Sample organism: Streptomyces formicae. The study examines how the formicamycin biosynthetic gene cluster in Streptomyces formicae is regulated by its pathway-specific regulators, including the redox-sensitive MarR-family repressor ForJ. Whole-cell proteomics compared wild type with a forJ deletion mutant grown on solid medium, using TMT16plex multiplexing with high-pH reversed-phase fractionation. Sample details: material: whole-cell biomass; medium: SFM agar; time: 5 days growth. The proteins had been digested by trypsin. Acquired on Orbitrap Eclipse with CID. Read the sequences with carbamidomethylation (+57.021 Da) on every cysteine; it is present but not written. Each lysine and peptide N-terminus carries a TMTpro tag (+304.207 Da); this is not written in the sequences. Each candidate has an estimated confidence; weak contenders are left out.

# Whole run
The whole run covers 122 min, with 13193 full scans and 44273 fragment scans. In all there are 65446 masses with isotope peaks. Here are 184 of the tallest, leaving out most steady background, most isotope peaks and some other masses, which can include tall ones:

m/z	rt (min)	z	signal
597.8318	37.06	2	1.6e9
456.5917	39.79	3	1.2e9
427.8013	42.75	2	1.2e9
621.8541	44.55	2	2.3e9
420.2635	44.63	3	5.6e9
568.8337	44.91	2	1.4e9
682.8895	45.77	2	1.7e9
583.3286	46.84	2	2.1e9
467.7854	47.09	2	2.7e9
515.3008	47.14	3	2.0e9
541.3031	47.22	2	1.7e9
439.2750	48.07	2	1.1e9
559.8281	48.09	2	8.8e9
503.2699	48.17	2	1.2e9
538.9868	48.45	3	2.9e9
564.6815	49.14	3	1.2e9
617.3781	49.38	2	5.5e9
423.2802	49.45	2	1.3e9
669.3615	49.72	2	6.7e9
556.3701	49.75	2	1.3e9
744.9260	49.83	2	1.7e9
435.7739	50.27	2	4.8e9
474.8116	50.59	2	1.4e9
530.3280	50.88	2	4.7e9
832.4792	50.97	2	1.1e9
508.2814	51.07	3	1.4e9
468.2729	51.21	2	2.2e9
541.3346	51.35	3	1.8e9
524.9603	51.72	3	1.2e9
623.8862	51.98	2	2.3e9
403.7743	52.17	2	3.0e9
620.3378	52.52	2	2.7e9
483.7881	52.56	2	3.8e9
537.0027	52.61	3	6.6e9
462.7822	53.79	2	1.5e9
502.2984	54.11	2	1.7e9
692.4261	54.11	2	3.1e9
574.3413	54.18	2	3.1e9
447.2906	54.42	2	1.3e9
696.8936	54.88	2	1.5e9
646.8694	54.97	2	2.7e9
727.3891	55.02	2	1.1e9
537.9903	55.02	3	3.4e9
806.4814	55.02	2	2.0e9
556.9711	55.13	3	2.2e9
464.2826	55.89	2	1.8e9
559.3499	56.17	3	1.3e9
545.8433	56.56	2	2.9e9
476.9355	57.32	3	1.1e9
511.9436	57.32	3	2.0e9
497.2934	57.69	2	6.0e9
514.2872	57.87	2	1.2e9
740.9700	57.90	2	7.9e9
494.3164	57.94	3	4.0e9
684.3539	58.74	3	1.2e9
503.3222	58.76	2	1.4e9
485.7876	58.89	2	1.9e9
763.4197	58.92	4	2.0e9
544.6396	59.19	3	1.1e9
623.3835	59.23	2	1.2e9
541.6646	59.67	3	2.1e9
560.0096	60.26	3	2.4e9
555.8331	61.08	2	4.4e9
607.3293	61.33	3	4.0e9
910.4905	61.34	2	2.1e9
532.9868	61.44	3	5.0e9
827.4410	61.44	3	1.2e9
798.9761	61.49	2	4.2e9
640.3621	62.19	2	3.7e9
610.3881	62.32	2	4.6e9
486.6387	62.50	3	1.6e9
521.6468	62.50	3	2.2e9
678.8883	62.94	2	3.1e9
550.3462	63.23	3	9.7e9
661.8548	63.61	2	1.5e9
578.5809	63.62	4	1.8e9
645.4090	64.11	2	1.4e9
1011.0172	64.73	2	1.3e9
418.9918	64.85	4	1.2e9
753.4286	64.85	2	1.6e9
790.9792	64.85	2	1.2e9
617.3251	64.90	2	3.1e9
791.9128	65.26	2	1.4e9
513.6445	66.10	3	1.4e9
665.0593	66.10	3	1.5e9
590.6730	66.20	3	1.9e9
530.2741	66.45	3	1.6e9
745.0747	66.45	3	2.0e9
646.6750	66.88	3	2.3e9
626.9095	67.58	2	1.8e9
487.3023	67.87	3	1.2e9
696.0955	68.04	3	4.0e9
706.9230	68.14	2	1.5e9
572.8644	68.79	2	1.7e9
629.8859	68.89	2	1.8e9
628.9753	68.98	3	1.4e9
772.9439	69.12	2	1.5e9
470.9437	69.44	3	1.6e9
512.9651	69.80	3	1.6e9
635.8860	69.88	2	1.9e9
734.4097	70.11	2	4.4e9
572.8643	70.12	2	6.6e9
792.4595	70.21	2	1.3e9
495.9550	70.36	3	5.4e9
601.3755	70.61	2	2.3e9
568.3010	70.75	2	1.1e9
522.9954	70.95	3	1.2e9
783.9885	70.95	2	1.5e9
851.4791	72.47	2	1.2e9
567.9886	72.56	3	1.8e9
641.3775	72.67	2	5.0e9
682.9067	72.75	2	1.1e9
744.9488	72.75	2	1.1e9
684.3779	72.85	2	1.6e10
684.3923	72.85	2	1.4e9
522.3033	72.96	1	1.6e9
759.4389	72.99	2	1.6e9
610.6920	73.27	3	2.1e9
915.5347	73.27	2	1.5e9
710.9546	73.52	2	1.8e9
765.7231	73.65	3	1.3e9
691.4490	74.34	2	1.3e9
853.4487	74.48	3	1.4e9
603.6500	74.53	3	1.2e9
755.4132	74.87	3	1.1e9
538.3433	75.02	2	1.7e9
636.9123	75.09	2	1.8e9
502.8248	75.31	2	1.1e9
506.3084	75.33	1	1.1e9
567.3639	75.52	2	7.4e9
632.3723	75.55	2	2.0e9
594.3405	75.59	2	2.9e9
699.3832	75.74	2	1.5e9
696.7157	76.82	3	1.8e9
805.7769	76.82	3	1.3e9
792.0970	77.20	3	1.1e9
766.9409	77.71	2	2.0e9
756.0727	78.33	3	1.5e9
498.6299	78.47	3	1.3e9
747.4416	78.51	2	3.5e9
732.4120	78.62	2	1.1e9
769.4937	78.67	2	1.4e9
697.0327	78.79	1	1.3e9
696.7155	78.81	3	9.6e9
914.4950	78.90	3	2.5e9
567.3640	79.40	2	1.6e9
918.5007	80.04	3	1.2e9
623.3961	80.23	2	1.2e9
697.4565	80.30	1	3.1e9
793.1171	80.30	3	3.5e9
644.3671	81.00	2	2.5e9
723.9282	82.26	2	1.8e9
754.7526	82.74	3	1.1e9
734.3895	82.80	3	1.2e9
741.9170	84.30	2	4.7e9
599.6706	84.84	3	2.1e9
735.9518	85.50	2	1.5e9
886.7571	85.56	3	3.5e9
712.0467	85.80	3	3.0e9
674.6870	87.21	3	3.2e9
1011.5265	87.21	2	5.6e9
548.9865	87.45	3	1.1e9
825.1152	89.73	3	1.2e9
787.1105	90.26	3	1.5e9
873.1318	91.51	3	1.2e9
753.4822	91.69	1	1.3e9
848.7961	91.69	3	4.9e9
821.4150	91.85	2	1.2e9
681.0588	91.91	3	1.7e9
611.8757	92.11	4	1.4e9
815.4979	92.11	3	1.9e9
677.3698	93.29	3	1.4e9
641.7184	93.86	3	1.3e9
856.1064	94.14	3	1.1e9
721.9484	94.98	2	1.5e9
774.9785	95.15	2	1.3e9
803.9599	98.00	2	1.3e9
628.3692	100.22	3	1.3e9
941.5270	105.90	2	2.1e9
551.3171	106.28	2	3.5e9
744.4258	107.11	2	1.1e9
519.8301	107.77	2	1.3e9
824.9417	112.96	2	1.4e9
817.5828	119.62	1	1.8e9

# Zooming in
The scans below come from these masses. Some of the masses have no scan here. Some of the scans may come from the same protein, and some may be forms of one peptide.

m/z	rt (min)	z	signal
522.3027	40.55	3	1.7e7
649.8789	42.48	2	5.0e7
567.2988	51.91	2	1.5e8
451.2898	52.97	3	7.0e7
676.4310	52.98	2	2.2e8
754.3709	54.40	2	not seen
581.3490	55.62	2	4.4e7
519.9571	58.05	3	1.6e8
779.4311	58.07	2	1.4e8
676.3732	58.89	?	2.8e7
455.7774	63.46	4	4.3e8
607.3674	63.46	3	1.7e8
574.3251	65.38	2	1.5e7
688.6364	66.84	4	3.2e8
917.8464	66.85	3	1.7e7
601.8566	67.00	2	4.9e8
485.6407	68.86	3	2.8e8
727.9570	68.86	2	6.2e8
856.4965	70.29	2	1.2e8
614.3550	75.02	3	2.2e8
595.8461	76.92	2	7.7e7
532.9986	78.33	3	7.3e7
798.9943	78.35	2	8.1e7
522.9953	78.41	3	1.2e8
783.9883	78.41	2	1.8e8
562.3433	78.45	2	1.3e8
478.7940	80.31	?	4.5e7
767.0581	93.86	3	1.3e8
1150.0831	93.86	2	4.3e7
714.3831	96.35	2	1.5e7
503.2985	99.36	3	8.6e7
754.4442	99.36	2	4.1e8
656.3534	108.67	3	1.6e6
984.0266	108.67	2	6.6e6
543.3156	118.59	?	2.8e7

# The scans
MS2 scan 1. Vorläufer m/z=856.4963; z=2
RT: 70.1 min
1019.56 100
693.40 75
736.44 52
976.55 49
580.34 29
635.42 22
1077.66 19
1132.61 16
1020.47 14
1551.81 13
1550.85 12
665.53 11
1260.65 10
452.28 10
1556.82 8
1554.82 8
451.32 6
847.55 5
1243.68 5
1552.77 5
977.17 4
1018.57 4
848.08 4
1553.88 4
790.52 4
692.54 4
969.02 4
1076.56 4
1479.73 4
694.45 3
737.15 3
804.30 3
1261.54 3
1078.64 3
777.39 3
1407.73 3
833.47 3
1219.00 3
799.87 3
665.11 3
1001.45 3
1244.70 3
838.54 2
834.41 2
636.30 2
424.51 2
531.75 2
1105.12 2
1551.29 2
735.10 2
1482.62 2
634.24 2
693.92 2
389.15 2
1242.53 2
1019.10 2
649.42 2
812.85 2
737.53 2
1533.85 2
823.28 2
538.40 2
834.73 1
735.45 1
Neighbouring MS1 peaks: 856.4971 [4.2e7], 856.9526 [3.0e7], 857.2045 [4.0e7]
Peptide candidates:
#1 FQIPADTPSK: 0.99
Protein: Secreted subtilisin-like protease (KY5_1731, A0A291Q4X0)
Assignments:
mz,ion
451.32,y1
452.28,b1
580.34,b2
635.42,y3
693.40,b3
736.44,y4
833.47,y5-H2O
976.55,b6
1019.56,y7
1132.61,y8
1243.68,b9-H2O

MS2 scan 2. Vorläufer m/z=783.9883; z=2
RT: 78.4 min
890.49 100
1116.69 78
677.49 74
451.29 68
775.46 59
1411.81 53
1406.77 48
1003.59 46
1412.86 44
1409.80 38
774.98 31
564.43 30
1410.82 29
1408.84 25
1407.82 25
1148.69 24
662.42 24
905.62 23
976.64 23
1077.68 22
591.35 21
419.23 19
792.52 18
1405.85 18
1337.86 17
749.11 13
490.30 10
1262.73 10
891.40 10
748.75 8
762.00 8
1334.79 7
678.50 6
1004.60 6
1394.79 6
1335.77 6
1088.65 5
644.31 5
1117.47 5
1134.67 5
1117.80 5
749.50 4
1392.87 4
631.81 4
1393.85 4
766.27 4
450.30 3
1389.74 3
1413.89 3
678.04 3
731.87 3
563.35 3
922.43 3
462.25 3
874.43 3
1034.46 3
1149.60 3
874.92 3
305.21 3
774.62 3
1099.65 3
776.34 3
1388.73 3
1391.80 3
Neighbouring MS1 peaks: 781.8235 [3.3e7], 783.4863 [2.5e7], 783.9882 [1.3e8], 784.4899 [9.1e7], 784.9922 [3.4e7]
Peptide candidates:
#1 NATALDLIK: 0.99
Protein: SIMPL domain-containing protein (KY5_1973c, A0A291Q5H4)
Assignments:
mz,ion
490.30,b2
563.35,a3
591.35,b3
677.49,y3
678.50,y3 isotope
774.98,precursor-H2O++
775.46,b5
792.52,y4
890.49,b6
905.62,y5
976.64,y6
1003.59,b7
1004.60,b7 isotope
1077.68,y7
1099.65,b8-NH3
1116.69,b8

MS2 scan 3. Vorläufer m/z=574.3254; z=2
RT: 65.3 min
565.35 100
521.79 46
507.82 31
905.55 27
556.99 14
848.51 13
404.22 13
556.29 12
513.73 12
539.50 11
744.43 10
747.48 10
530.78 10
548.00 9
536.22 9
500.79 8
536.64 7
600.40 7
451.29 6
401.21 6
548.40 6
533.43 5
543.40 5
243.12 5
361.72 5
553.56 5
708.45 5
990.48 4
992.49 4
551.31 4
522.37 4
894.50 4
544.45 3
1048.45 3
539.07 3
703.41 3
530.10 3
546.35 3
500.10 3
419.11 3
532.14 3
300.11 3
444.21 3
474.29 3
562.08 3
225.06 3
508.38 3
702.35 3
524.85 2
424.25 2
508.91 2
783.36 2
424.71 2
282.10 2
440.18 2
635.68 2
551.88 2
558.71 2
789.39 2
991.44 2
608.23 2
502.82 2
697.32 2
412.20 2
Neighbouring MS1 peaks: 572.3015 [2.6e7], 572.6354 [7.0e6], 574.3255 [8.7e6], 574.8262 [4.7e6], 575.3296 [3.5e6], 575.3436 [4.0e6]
Peptide candidates:
#1 VPVFTGHS: 0.98
Protein: Aspartate-semialdehyde dehydrogenase (asd, A0A291Q8I2)
Assignments:
mz,ion
521.79,b7++
600.40,b3
747.48,b4
848.51,b5
905.55,b6

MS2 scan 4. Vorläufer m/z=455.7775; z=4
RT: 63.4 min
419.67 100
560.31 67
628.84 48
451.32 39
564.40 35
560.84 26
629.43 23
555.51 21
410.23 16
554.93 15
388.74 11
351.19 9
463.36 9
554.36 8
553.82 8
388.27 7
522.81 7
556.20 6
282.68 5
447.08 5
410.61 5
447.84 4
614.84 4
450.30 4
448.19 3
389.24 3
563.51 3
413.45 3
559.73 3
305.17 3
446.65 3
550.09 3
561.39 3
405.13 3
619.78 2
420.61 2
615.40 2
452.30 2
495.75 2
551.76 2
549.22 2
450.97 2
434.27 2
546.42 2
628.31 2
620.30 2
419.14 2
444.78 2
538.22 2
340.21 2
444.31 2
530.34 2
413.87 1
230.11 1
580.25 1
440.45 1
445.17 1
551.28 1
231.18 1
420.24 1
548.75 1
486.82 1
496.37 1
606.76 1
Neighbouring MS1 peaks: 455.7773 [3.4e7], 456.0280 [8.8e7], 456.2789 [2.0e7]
Peptide candidates:
#1 RISDLTEHLK: 0.90
Protein: Small ribosomal subunit protein uS15 (rpsO, A0ABY3WJI7)
Assignments:
mz,ion
388.74,b4++
389.24,b4++ isotope
451.32,y1
522.81,y6++
546.42,a2
560.31,b7++
564.40,y2
614.84,y8-H2O++
628.84,b8++

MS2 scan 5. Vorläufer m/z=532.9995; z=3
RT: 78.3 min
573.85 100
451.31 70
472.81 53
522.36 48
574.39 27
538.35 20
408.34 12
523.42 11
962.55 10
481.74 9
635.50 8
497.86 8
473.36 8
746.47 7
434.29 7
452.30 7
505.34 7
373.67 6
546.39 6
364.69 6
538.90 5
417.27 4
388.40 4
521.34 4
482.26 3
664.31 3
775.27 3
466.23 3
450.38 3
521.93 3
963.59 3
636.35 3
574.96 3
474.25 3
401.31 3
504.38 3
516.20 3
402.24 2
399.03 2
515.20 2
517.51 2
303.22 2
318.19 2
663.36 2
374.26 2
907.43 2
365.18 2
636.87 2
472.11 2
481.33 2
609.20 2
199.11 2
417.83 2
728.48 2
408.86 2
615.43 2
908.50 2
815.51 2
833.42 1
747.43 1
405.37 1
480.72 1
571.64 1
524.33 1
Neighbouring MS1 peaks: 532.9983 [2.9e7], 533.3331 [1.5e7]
Peptide candidates:
#1 AGISLSELAK: 0.90
Protein: Putative DNA-binding protein (KY5_4630, A0A291QDK3)
Assignments:
mz,ion
434.29,y1-NH3
451.31,y1
505.34,y2-NH3
522.36,y2
573.85,y8-H2O++
728.48,b5-H2O
746.47,b5
747.43,y4-NH3
815.51,b6-H2O
962.55,b7

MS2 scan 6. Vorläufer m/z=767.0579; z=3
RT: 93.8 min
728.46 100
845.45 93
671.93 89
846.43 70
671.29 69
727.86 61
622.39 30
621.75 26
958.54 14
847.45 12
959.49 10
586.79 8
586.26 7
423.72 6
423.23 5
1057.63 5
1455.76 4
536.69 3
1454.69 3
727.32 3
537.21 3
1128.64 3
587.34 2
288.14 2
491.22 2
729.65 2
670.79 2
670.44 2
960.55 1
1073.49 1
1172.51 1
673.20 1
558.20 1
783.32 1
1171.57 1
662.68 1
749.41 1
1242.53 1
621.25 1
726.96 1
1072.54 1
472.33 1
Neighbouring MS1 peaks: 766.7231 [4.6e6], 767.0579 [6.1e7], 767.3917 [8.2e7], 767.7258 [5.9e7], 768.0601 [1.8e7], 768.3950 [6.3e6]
Peptide candidates:
#1 DYEACEVAVLPPFTDLR: 0.90
Protein: Triosephosphate isomerase (tpiA, A0A291Q5X7)
Assignments:
mz,ion
423.23,y7++
845.45,y7
958.54,y8
1057.63,y9
1128.64,y10
1171.57,b7
1242.53,b8
1454.69,b10

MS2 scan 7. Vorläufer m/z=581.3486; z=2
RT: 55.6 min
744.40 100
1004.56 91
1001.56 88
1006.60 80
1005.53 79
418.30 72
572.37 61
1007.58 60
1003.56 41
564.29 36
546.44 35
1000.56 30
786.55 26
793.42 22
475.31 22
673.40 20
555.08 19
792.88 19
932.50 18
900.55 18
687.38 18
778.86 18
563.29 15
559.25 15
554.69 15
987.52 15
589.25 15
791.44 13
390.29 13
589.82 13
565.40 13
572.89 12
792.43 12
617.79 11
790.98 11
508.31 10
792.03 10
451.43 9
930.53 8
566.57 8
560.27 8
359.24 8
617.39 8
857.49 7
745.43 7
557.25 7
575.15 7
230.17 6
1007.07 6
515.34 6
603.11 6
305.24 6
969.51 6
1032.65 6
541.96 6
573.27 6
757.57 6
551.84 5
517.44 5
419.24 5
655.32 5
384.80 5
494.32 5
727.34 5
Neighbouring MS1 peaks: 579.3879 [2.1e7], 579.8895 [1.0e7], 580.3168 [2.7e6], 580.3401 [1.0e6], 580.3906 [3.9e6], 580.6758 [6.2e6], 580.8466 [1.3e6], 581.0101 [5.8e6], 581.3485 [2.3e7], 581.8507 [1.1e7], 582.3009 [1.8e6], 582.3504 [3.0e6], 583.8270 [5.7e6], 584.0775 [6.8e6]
Peptide candidates:
#1 LGPTLNSR: 0.99
Protein: Putative membrane protein (KY5_4048, A0A291QC33)
Assignments:
mz,ion
390.29,a1
418.30,b1
475.31,b2
572.37,b3
673.40,b4
687.38,y6
744.40,y7
900.55,b6

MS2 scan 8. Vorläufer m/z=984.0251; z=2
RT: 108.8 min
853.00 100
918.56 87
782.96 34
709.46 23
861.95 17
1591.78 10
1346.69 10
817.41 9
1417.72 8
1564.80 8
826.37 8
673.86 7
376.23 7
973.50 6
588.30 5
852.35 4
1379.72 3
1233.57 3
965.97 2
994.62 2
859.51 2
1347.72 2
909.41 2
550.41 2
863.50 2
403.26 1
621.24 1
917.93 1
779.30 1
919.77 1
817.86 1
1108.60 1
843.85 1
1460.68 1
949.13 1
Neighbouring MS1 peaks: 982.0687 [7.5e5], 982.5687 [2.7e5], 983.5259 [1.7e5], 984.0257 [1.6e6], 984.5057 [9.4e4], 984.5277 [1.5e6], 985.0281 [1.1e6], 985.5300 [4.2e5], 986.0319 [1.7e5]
Peptide candidates:
#1 APDPSSNPYLAFSALL: 0.90
Protein: Glutamine synthetase (KY5_2186, A0A291Q6Z0)
Assignments:
mz,ion
403.26,y4
973.50,b7
1108.60,y10
1233.57,b9
1346.69,b10
1379.72,y13
1417.72,b11
1564.80,b12
1591.78,y15

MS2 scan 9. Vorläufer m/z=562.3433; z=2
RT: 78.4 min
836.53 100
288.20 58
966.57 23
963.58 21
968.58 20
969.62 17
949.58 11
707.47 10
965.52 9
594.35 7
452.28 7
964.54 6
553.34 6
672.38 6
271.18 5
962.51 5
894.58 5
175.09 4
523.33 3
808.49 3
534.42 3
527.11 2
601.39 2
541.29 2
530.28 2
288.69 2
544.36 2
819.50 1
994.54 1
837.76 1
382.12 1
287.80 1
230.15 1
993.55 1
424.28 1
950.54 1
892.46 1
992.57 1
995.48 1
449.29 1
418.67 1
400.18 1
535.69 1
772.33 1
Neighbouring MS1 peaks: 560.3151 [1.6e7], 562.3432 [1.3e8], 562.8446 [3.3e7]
Peptide candidates:
#1 FAALELR: 0.99
Protein: Methyltransferase domain-containing protein (KY5_4293, A0A291QC79)
Assignments:
mz,ion
271.18,y2-NH3
288.20,y2
424.28,a1
452.28,b1
523.33,b2
553.34,precursor-H2O++
594.35,b3
601.39,y5
672.38,y6
707.47,b4
949.58,b6

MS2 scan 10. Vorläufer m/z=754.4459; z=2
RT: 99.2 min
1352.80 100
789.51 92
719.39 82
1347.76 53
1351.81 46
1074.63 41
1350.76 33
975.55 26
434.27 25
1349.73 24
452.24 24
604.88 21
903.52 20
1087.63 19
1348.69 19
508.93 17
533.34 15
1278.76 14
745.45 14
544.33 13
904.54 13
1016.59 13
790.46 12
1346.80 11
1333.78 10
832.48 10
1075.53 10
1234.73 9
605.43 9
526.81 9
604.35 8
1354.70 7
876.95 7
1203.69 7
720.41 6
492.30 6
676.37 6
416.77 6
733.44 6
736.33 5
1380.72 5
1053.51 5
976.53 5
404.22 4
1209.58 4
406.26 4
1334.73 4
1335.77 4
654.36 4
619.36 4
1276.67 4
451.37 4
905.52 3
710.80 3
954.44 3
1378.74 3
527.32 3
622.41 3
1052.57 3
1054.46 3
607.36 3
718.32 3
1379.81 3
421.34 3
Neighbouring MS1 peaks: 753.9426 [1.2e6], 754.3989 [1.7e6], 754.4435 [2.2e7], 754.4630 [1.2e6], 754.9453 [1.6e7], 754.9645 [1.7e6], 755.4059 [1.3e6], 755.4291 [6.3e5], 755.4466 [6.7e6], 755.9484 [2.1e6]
Peptide candidates:
#1 EVADLALAFVR: 0.99
Protein: AB hydrolase-1 domain-containing protein (KY5_7690c, A0A291QMC4)
Assignments:
mz,ion
404.22,y3-NH3
406.26,a1
434.27,b1
492.30,y4
533.34,b2
604.35,b3
719.39,b4
745.45,precursor-H2O++
789.51,y7
832.48,b5
903.52,b6
904.54,y8
975.55,y9
1016.59,b7
1074.63,y10
1087.63,b8
1234.73,b9
1333.78,b10

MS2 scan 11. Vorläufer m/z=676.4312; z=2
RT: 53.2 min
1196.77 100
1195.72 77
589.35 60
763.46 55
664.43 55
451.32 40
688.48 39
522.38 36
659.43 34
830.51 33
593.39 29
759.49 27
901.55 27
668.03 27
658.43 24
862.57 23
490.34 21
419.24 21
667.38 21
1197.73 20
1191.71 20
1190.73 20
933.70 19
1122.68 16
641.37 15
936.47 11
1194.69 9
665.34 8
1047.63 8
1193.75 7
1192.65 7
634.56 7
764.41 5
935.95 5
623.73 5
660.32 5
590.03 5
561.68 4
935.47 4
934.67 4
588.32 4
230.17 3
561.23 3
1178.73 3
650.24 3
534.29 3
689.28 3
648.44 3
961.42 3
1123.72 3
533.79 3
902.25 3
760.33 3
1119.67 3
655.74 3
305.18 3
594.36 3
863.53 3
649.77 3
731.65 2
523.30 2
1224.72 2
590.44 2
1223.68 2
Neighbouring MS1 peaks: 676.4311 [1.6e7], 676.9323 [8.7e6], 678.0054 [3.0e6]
Peptide candidates:
#1 NAVVAAAK: 0.99
Protein: Zinc metalloproteinase / aureolysin (KY5_6977c, A0A291QKM1)
Assignments:
mz,ion
419.24,b1
451.32,y1
589.35,b3
593.39,y3
664.43,y4
759.49,b5
830.51,b6
862.57,y6
901.55,b7

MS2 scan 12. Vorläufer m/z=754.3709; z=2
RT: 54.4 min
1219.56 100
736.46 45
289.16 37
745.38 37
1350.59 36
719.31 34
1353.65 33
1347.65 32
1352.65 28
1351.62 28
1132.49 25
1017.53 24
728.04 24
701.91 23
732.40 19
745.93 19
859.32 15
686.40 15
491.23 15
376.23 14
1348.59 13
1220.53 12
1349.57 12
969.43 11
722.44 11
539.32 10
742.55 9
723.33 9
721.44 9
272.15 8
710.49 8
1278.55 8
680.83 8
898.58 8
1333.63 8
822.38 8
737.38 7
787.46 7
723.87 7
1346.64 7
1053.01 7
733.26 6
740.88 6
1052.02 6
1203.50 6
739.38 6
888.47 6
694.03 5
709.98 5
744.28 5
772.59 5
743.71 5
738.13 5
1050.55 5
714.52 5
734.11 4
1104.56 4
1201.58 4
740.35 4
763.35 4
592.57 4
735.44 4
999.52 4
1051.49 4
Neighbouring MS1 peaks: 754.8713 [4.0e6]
Peptide candidates:
#1 AYFTTESDNR: 0.99
Protein: Glucose/Sorbosone dehydrogenase domain-containing protein (KY5_5667c, A0A291QGX3)
Assignments:
mz,ion
289.16,y2
491.23,y4
539.32,b2
686.40,b3
745.38,precursor-H2O++
787.46,b4
822.38,y7
888.47,b5
969.43,y8
999.52,b6-H2O
1017.53,b6
1104.56,b7
1132.49,y9
1201.58,b8-H2O
1219.56,b8
1333.63,b9

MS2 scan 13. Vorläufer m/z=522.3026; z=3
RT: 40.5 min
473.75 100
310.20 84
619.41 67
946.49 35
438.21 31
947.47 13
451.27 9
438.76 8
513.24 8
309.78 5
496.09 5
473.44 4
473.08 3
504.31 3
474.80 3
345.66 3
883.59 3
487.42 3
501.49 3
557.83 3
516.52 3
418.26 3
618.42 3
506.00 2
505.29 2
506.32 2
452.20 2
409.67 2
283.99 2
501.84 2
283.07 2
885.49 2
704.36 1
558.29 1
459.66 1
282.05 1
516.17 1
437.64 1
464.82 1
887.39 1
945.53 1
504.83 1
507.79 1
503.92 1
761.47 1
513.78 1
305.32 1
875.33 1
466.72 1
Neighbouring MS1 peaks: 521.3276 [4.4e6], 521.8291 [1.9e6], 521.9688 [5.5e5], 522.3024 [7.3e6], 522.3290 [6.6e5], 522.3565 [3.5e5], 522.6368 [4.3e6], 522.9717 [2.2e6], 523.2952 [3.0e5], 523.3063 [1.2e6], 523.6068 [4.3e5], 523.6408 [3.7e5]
Peptide candidates:
#1 EAQAGGGAPAK: 0.70
#2 other: 0.30
Protein: Transcription termination factor Rho (rho, A0A291QGB5), if the peptide is right
Assignments:
mz,ion
310.20,y3++
505.29,b2
557.83,y10-NH3++
619.41,y3
704.36,b4
946.49,b8

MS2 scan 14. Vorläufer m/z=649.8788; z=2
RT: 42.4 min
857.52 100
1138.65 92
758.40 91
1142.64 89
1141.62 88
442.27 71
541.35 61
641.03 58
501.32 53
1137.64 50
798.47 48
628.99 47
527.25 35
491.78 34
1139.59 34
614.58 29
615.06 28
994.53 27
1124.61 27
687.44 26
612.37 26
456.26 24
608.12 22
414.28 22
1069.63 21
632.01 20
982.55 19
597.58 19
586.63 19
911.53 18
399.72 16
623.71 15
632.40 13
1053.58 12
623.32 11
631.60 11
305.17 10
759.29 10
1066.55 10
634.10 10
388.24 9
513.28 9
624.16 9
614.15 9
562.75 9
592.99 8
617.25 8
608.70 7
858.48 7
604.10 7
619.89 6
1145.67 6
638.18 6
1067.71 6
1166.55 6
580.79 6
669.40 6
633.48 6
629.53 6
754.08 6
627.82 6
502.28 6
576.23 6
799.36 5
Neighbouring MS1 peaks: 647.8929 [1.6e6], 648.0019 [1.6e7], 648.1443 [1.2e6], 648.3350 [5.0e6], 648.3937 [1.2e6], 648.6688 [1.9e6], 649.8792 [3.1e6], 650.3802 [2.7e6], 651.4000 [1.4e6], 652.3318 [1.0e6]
Peptide candidates:
#1 HVAGEIAAAR: 0.99
Protein: Secreted subtilisin-like protease (KY5_1731, A0A291Q4X0)
Assignments:
mz,ion
388.24,y4
399.72,b5++
414.28,a1
442.27,b1
456.26,b6++
491.78,b7++
501.32,y5
541.35,b2
612.37,b3
669.40,b4
758.40,y8
798.47,b5
857.52,y9
911.53,b6
982.55,b7
1053.58,b8
1124.61,b9

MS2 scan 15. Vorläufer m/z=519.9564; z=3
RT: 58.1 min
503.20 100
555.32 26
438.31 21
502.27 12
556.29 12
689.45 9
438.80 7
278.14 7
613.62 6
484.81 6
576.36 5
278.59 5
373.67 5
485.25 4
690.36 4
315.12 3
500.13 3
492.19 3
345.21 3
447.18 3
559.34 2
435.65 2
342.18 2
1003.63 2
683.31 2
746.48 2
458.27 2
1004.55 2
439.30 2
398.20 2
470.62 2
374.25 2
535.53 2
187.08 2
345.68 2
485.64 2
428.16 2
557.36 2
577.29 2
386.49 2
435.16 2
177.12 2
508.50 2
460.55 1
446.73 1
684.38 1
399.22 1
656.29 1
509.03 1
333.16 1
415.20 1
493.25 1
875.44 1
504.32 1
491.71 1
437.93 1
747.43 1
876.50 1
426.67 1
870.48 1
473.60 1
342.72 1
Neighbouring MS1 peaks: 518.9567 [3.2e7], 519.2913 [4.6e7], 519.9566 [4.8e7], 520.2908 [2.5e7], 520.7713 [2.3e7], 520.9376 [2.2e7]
Peptide candidates:
#1 SALLGEQPPGER: 0.90
Protein: Putative DeoR-family transcriptional regulator (KY5_5053, A0A291QED3)
Assignments:
mz,ion
278.14,y5++
333.16,y6-H2O++
342.18,y6++
576.36,b3
689.45,b4
746.48,b5

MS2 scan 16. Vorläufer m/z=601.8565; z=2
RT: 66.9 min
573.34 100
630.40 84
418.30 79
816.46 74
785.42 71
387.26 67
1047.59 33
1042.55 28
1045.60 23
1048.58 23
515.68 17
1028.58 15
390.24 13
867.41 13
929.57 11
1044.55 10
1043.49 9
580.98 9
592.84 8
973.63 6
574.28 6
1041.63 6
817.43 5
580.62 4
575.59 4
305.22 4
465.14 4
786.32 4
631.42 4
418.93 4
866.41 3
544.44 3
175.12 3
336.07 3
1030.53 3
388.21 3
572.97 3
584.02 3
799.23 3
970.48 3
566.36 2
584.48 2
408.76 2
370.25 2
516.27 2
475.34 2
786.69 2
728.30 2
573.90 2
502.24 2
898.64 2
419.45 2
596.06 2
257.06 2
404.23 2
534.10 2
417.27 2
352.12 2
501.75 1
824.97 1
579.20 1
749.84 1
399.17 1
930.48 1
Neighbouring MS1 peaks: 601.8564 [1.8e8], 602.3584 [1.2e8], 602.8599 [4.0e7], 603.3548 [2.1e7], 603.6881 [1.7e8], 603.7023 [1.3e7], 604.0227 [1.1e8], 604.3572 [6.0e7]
Peptide candidates:
#1 IPDADLVR: 0.90
Protein: D-inositol 3-phosphate glycosyltransferase (KY5_0165c, A0A291Q0Y9)
Assignments:
mz,ion
175.12,y1
305.22,whole tag
370.25,y3-NH3
387.26,y3
418.30,b1
573.34,y5
592.84,precursor-H2O++
630.40,b3
785.42,y7
816.46,b5
1028.58,b7

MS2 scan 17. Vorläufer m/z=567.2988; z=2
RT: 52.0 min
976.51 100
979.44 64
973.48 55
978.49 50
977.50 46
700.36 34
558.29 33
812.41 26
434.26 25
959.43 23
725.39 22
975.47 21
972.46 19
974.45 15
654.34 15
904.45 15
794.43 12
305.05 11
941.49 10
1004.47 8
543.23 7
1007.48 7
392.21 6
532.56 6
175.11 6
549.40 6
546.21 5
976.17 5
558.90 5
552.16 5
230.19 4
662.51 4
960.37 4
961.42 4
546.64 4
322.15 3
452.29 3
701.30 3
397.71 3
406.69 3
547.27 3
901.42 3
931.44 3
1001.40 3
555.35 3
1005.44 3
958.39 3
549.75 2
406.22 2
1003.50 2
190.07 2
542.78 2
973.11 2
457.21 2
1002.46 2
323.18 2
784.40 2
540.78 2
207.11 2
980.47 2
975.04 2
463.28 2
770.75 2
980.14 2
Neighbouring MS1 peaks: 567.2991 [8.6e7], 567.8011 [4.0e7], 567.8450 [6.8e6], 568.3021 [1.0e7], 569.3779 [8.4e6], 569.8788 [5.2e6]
Peptide candidates:
#1 EGYASFR: 0.99
Protein: exo-alpha-sialidase (KY5_2262c, A0A291Q664)
Assignments:
mz,ion
175.11,y1
322.15,y5++
434.26,b1
463.28,a2
558.29,precursor-H2O++
654.34,b3
700.36,y6
725.39,b4
794.43,b5-H2O
812.41,b5
941.49,b6-H2O

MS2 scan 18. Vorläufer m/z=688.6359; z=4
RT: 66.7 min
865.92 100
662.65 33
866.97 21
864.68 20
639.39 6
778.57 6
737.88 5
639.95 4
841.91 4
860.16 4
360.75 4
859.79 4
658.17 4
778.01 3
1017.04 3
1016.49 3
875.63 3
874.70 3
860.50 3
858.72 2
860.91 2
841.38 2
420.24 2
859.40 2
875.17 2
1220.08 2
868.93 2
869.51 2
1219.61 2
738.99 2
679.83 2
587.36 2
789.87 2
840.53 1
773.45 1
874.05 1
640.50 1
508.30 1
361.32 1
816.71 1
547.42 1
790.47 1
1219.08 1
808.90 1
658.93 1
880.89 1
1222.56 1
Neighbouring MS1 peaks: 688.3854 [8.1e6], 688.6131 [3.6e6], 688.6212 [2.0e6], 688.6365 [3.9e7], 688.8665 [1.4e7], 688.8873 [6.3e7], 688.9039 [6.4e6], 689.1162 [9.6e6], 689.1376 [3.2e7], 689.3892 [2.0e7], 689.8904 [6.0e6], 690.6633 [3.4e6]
Peptide candidates:
#1 DKYGTWDAASGVGDLKR: 0.90
Protein: D-alanyl-D-alanine carboxypeptidase (KY5_2768c, A0A291Q8D9)
Assignments:
mz,ion
360.75,y3++
420.24,b1
508.30,b3++
587.36,b5++
639.39,y10++
737.88,b7++
808.90,b9++
859.79,b16+++
868.93,y14++
1016.49,b14++

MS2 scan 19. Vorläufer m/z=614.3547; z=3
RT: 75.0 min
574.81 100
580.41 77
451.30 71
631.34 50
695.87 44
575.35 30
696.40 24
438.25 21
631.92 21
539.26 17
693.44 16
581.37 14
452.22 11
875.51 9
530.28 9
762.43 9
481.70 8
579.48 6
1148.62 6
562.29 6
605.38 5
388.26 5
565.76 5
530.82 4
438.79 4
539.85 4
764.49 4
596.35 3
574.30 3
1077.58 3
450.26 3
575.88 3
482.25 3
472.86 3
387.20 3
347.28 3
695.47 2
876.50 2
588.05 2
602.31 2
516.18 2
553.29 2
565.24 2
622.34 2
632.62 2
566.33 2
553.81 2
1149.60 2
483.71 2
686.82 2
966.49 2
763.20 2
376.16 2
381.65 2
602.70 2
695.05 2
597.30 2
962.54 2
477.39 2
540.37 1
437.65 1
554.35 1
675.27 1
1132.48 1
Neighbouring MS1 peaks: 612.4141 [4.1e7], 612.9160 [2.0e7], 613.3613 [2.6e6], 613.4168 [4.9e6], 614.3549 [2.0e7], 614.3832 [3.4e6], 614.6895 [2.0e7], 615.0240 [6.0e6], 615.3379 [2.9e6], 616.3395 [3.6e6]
Peptide candidates:
#1 ATVGEISDALEK: 0.90
Protein: methylmalonyl-CoA mutase (KY5_0406, A0A291Q1Q7)
Assignments:
mz,ion
693.44,y3
762.43,b5
764.49,y4
875.51,b6
876.50,b6 isotope
962.54,b7
1077.58,b8
1148.62,b9

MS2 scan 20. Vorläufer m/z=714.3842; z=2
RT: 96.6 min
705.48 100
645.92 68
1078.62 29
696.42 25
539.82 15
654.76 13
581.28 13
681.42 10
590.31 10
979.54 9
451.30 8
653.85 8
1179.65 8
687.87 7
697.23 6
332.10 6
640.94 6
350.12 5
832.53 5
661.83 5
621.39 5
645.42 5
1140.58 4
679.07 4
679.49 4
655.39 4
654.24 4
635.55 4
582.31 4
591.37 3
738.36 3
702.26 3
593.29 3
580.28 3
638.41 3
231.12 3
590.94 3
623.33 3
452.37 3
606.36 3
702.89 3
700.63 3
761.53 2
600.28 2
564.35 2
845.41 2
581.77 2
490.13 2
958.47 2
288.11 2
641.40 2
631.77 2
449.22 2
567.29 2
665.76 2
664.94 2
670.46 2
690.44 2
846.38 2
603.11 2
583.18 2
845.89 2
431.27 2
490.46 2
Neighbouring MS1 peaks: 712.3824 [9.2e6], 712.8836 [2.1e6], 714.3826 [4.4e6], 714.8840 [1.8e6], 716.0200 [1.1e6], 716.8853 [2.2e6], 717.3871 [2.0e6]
Peptide candidates:
#1 LDLDAFVTET: 0.65
#2 other: 0.35
Protein: Formaldehyde dehydrogenase MscR, NAD/mycothiol-dependent / S-nitrosomycothiol reductase MscR (KY5_7790, A0A291QMM6), if the peptide is right
Assignments:
mz,ion
449.22,y4
979.54,b6
1078.62,b7
1179.65,b8

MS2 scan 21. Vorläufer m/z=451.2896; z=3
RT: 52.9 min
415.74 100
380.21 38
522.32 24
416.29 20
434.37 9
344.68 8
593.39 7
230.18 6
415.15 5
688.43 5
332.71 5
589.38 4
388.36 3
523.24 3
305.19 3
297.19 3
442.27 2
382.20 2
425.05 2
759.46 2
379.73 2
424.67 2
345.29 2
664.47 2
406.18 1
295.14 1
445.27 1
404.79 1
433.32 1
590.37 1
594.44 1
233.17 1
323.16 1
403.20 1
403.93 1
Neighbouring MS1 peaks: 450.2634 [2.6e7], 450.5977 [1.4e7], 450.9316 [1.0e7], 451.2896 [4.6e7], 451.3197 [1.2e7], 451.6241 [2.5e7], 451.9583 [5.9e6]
Peptide candidates:
#1 NAVVAAAK: 0.90
Protein: Zinc metalloproteinase / aureolysin (KY5_6977c, A0A291QKM1)
Assignments:
mz,ion
297.19,y3++
332.71,y4++
445.27,precursor-H2O+++
589.38,b3
590.37,b3 isotope
593.39,y3
688.43,b4
759.46,b5

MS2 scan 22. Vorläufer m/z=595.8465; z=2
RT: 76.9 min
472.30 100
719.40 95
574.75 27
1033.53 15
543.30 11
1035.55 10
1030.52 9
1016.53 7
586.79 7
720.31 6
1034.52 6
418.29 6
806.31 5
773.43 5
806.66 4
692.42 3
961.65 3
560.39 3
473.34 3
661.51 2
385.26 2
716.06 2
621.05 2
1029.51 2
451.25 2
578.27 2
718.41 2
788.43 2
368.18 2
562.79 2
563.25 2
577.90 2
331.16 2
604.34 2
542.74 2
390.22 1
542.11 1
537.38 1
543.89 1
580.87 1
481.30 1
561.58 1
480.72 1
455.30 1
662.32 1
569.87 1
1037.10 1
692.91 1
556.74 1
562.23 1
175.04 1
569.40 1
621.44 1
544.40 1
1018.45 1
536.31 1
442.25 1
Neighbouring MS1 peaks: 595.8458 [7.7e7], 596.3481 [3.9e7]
Peptide candidates:
#1 LWDSPLR: 0.90
Protein: Glutathione hydrolase proenzyme (KY5_6696, A0A291QJS0)
Assignments:
mz,ion
385.26,y3
418.29,b1
472.30,y4
719.40,b3
788.43,b4-H2O
1016.53,b6

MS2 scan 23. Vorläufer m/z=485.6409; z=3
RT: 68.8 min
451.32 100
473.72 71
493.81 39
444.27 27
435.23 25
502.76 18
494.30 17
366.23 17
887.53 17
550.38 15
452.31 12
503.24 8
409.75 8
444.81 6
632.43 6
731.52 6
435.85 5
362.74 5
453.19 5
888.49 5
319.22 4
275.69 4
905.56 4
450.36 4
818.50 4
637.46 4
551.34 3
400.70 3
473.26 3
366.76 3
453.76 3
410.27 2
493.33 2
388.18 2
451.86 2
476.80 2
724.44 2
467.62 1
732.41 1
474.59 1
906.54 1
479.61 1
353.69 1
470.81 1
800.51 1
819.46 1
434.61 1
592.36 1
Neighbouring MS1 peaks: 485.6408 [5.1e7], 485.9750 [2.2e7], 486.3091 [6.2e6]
Peptide candidates:
#1 IVDVSSVK: 0.99
Protein: Oligoribonuclease (orn, A0A291Q897)
Assignments:
mz,ion
275.69,y2++
319.22,y3++
362.74,y4++
451.32,y1
550.38,y2
724.44,y4
800.51,b5-H2O
818.50,b5
887.53,b6-H2O
905.56,b6

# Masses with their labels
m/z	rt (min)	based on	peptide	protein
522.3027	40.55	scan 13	EAQAGGGAPAK (uncertain)	rho, if the peptide is right
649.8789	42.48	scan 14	HVAGEIAAAR	Secreted subtilisin-like protease (A0A291Q4X0)
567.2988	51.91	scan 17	EGYASFR	exo-alpha-sialidase (A0A291Q664)
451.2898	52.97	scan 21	NAVVAAAK	Zinc metalloproteinase / aureolysin (A0A291QKM1)
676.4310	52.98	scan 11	NAVVAAAK	Zinc metalloproteinase / aureolysin (A0A291QKM1)
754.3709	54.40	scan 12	AYFTTESDNR	Glucose/Sorbosone dehydrogenase domain-containing protein (A0A291QGX3)
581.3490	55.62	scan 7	LGPTLNSR	Putative membrane protein (A0A291QC33)
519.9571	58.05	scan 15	SALLGEQPPGER	Putative DeoR-family transcriptional regulator (A0A291QED3)
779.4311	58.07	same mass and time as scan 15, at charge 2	SALLGEQPPGER	Putative DeoR-family transcriptional regulator (A0A291QED3)
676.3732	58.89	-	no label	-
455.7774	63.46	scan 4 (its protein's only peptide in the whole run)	RISDLTEHLK	rpsO (rests on one peptide)
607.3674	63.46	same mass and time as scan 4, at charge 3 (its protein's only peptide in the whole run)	RISDLTEHLK	rpsO (rests on one peptide)
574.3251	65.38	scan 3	VPVFTGHS	asd
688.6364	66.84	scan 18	DKYGTWDAASGVGDLKR	D-alanyl-D-alanine carboxypeptidase (A0A291Q8D9)
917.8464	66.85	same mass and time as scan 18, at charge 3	DKYGTWDAASGVGDLKR	D-alanyl-D-alanine carboxypeptidase (A0A291Q8D9)
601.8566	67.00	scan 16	IPDADLVR	D-inositol 3-phosphate glycosyltransferase (A0A291Q0Y9)
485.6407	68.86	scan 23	IVDVSSVK	orn
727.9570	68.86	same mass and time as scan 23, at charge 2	IVDVSSVK	orn
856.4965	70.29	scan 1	FQIPADTPSK	Secreted subtilisin-like protease (A0A291Q4X0)
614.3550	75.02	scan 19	ATVGEISDALEK	methylmalonyl-CoA mutase (A0A291Q1Q7)
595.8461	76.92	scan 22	LWDSPLR	Glutathione hydrolase proenzyme (A0A291QJS0)
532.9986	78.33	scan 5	AGISLSELAK	Putative DNA-binding protein (A0A291QDK3)
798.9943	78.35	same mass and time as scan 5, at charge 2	AGISLSELAK	Putative DNA-binding protein (A0A291QDK3)
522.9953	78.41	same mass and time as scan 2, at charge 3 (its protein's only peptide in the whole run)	NATALDLIK	SIMPL domain-containing protein (A0A291Q5H4) (rests on one peptide)
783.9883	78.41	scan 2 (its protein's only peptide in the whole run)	NATALDLIK	SIMPL domain-containing protein (A0A291Q5H4) (rests on one peptide)
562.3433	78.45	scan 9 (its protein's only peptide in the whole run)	FAALELR	Methyltransferase domain-containing protein (A0A291QC79) (rests on one peptide)
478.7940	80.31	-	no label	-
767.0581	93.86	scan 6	DYEACEVAVLPPFTDLR	tpiA
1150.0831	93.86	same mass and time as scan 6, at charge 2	DYEACEVAVLPPFTDLR	tpiA
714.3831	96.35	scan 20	LDLDAFVTET (uncertain)	Formaldehyde dehydrogenase MscR, NAD/mycothiol-dependent / S-nitrosomycothiol reductase MscR (A0A291QMM6), if the peptide is right
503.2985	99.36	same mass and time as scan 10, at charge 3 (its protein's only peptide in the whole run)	EVADLALAFVR	AB hydrolase-1 domain-containing protein (A0A291QMC4) (rests on one peptide)
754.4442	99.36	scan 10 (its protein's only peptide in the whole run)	EVADLALAFVR	AB hydrolase-1 domain-containing protein (A0A291QMC4) (rests on one peptide)
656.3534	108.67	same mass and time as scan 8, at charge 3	APDPSSNPYLAFSALL	Glutamine synthetase (A0A291Q6Z0)
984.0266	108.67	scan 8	APDPSSNPYLAFSALL	Glutamine synthetase (A0A291Q6Z0)
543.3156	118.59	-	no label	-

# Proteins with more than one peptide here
- Scans 1 and 14: 2 peptides of Secreted subtilisin-like protease (KY5_1731, A0A291Q4X0). These scans cover residues 230-239 and 406-415 of its 513 residues.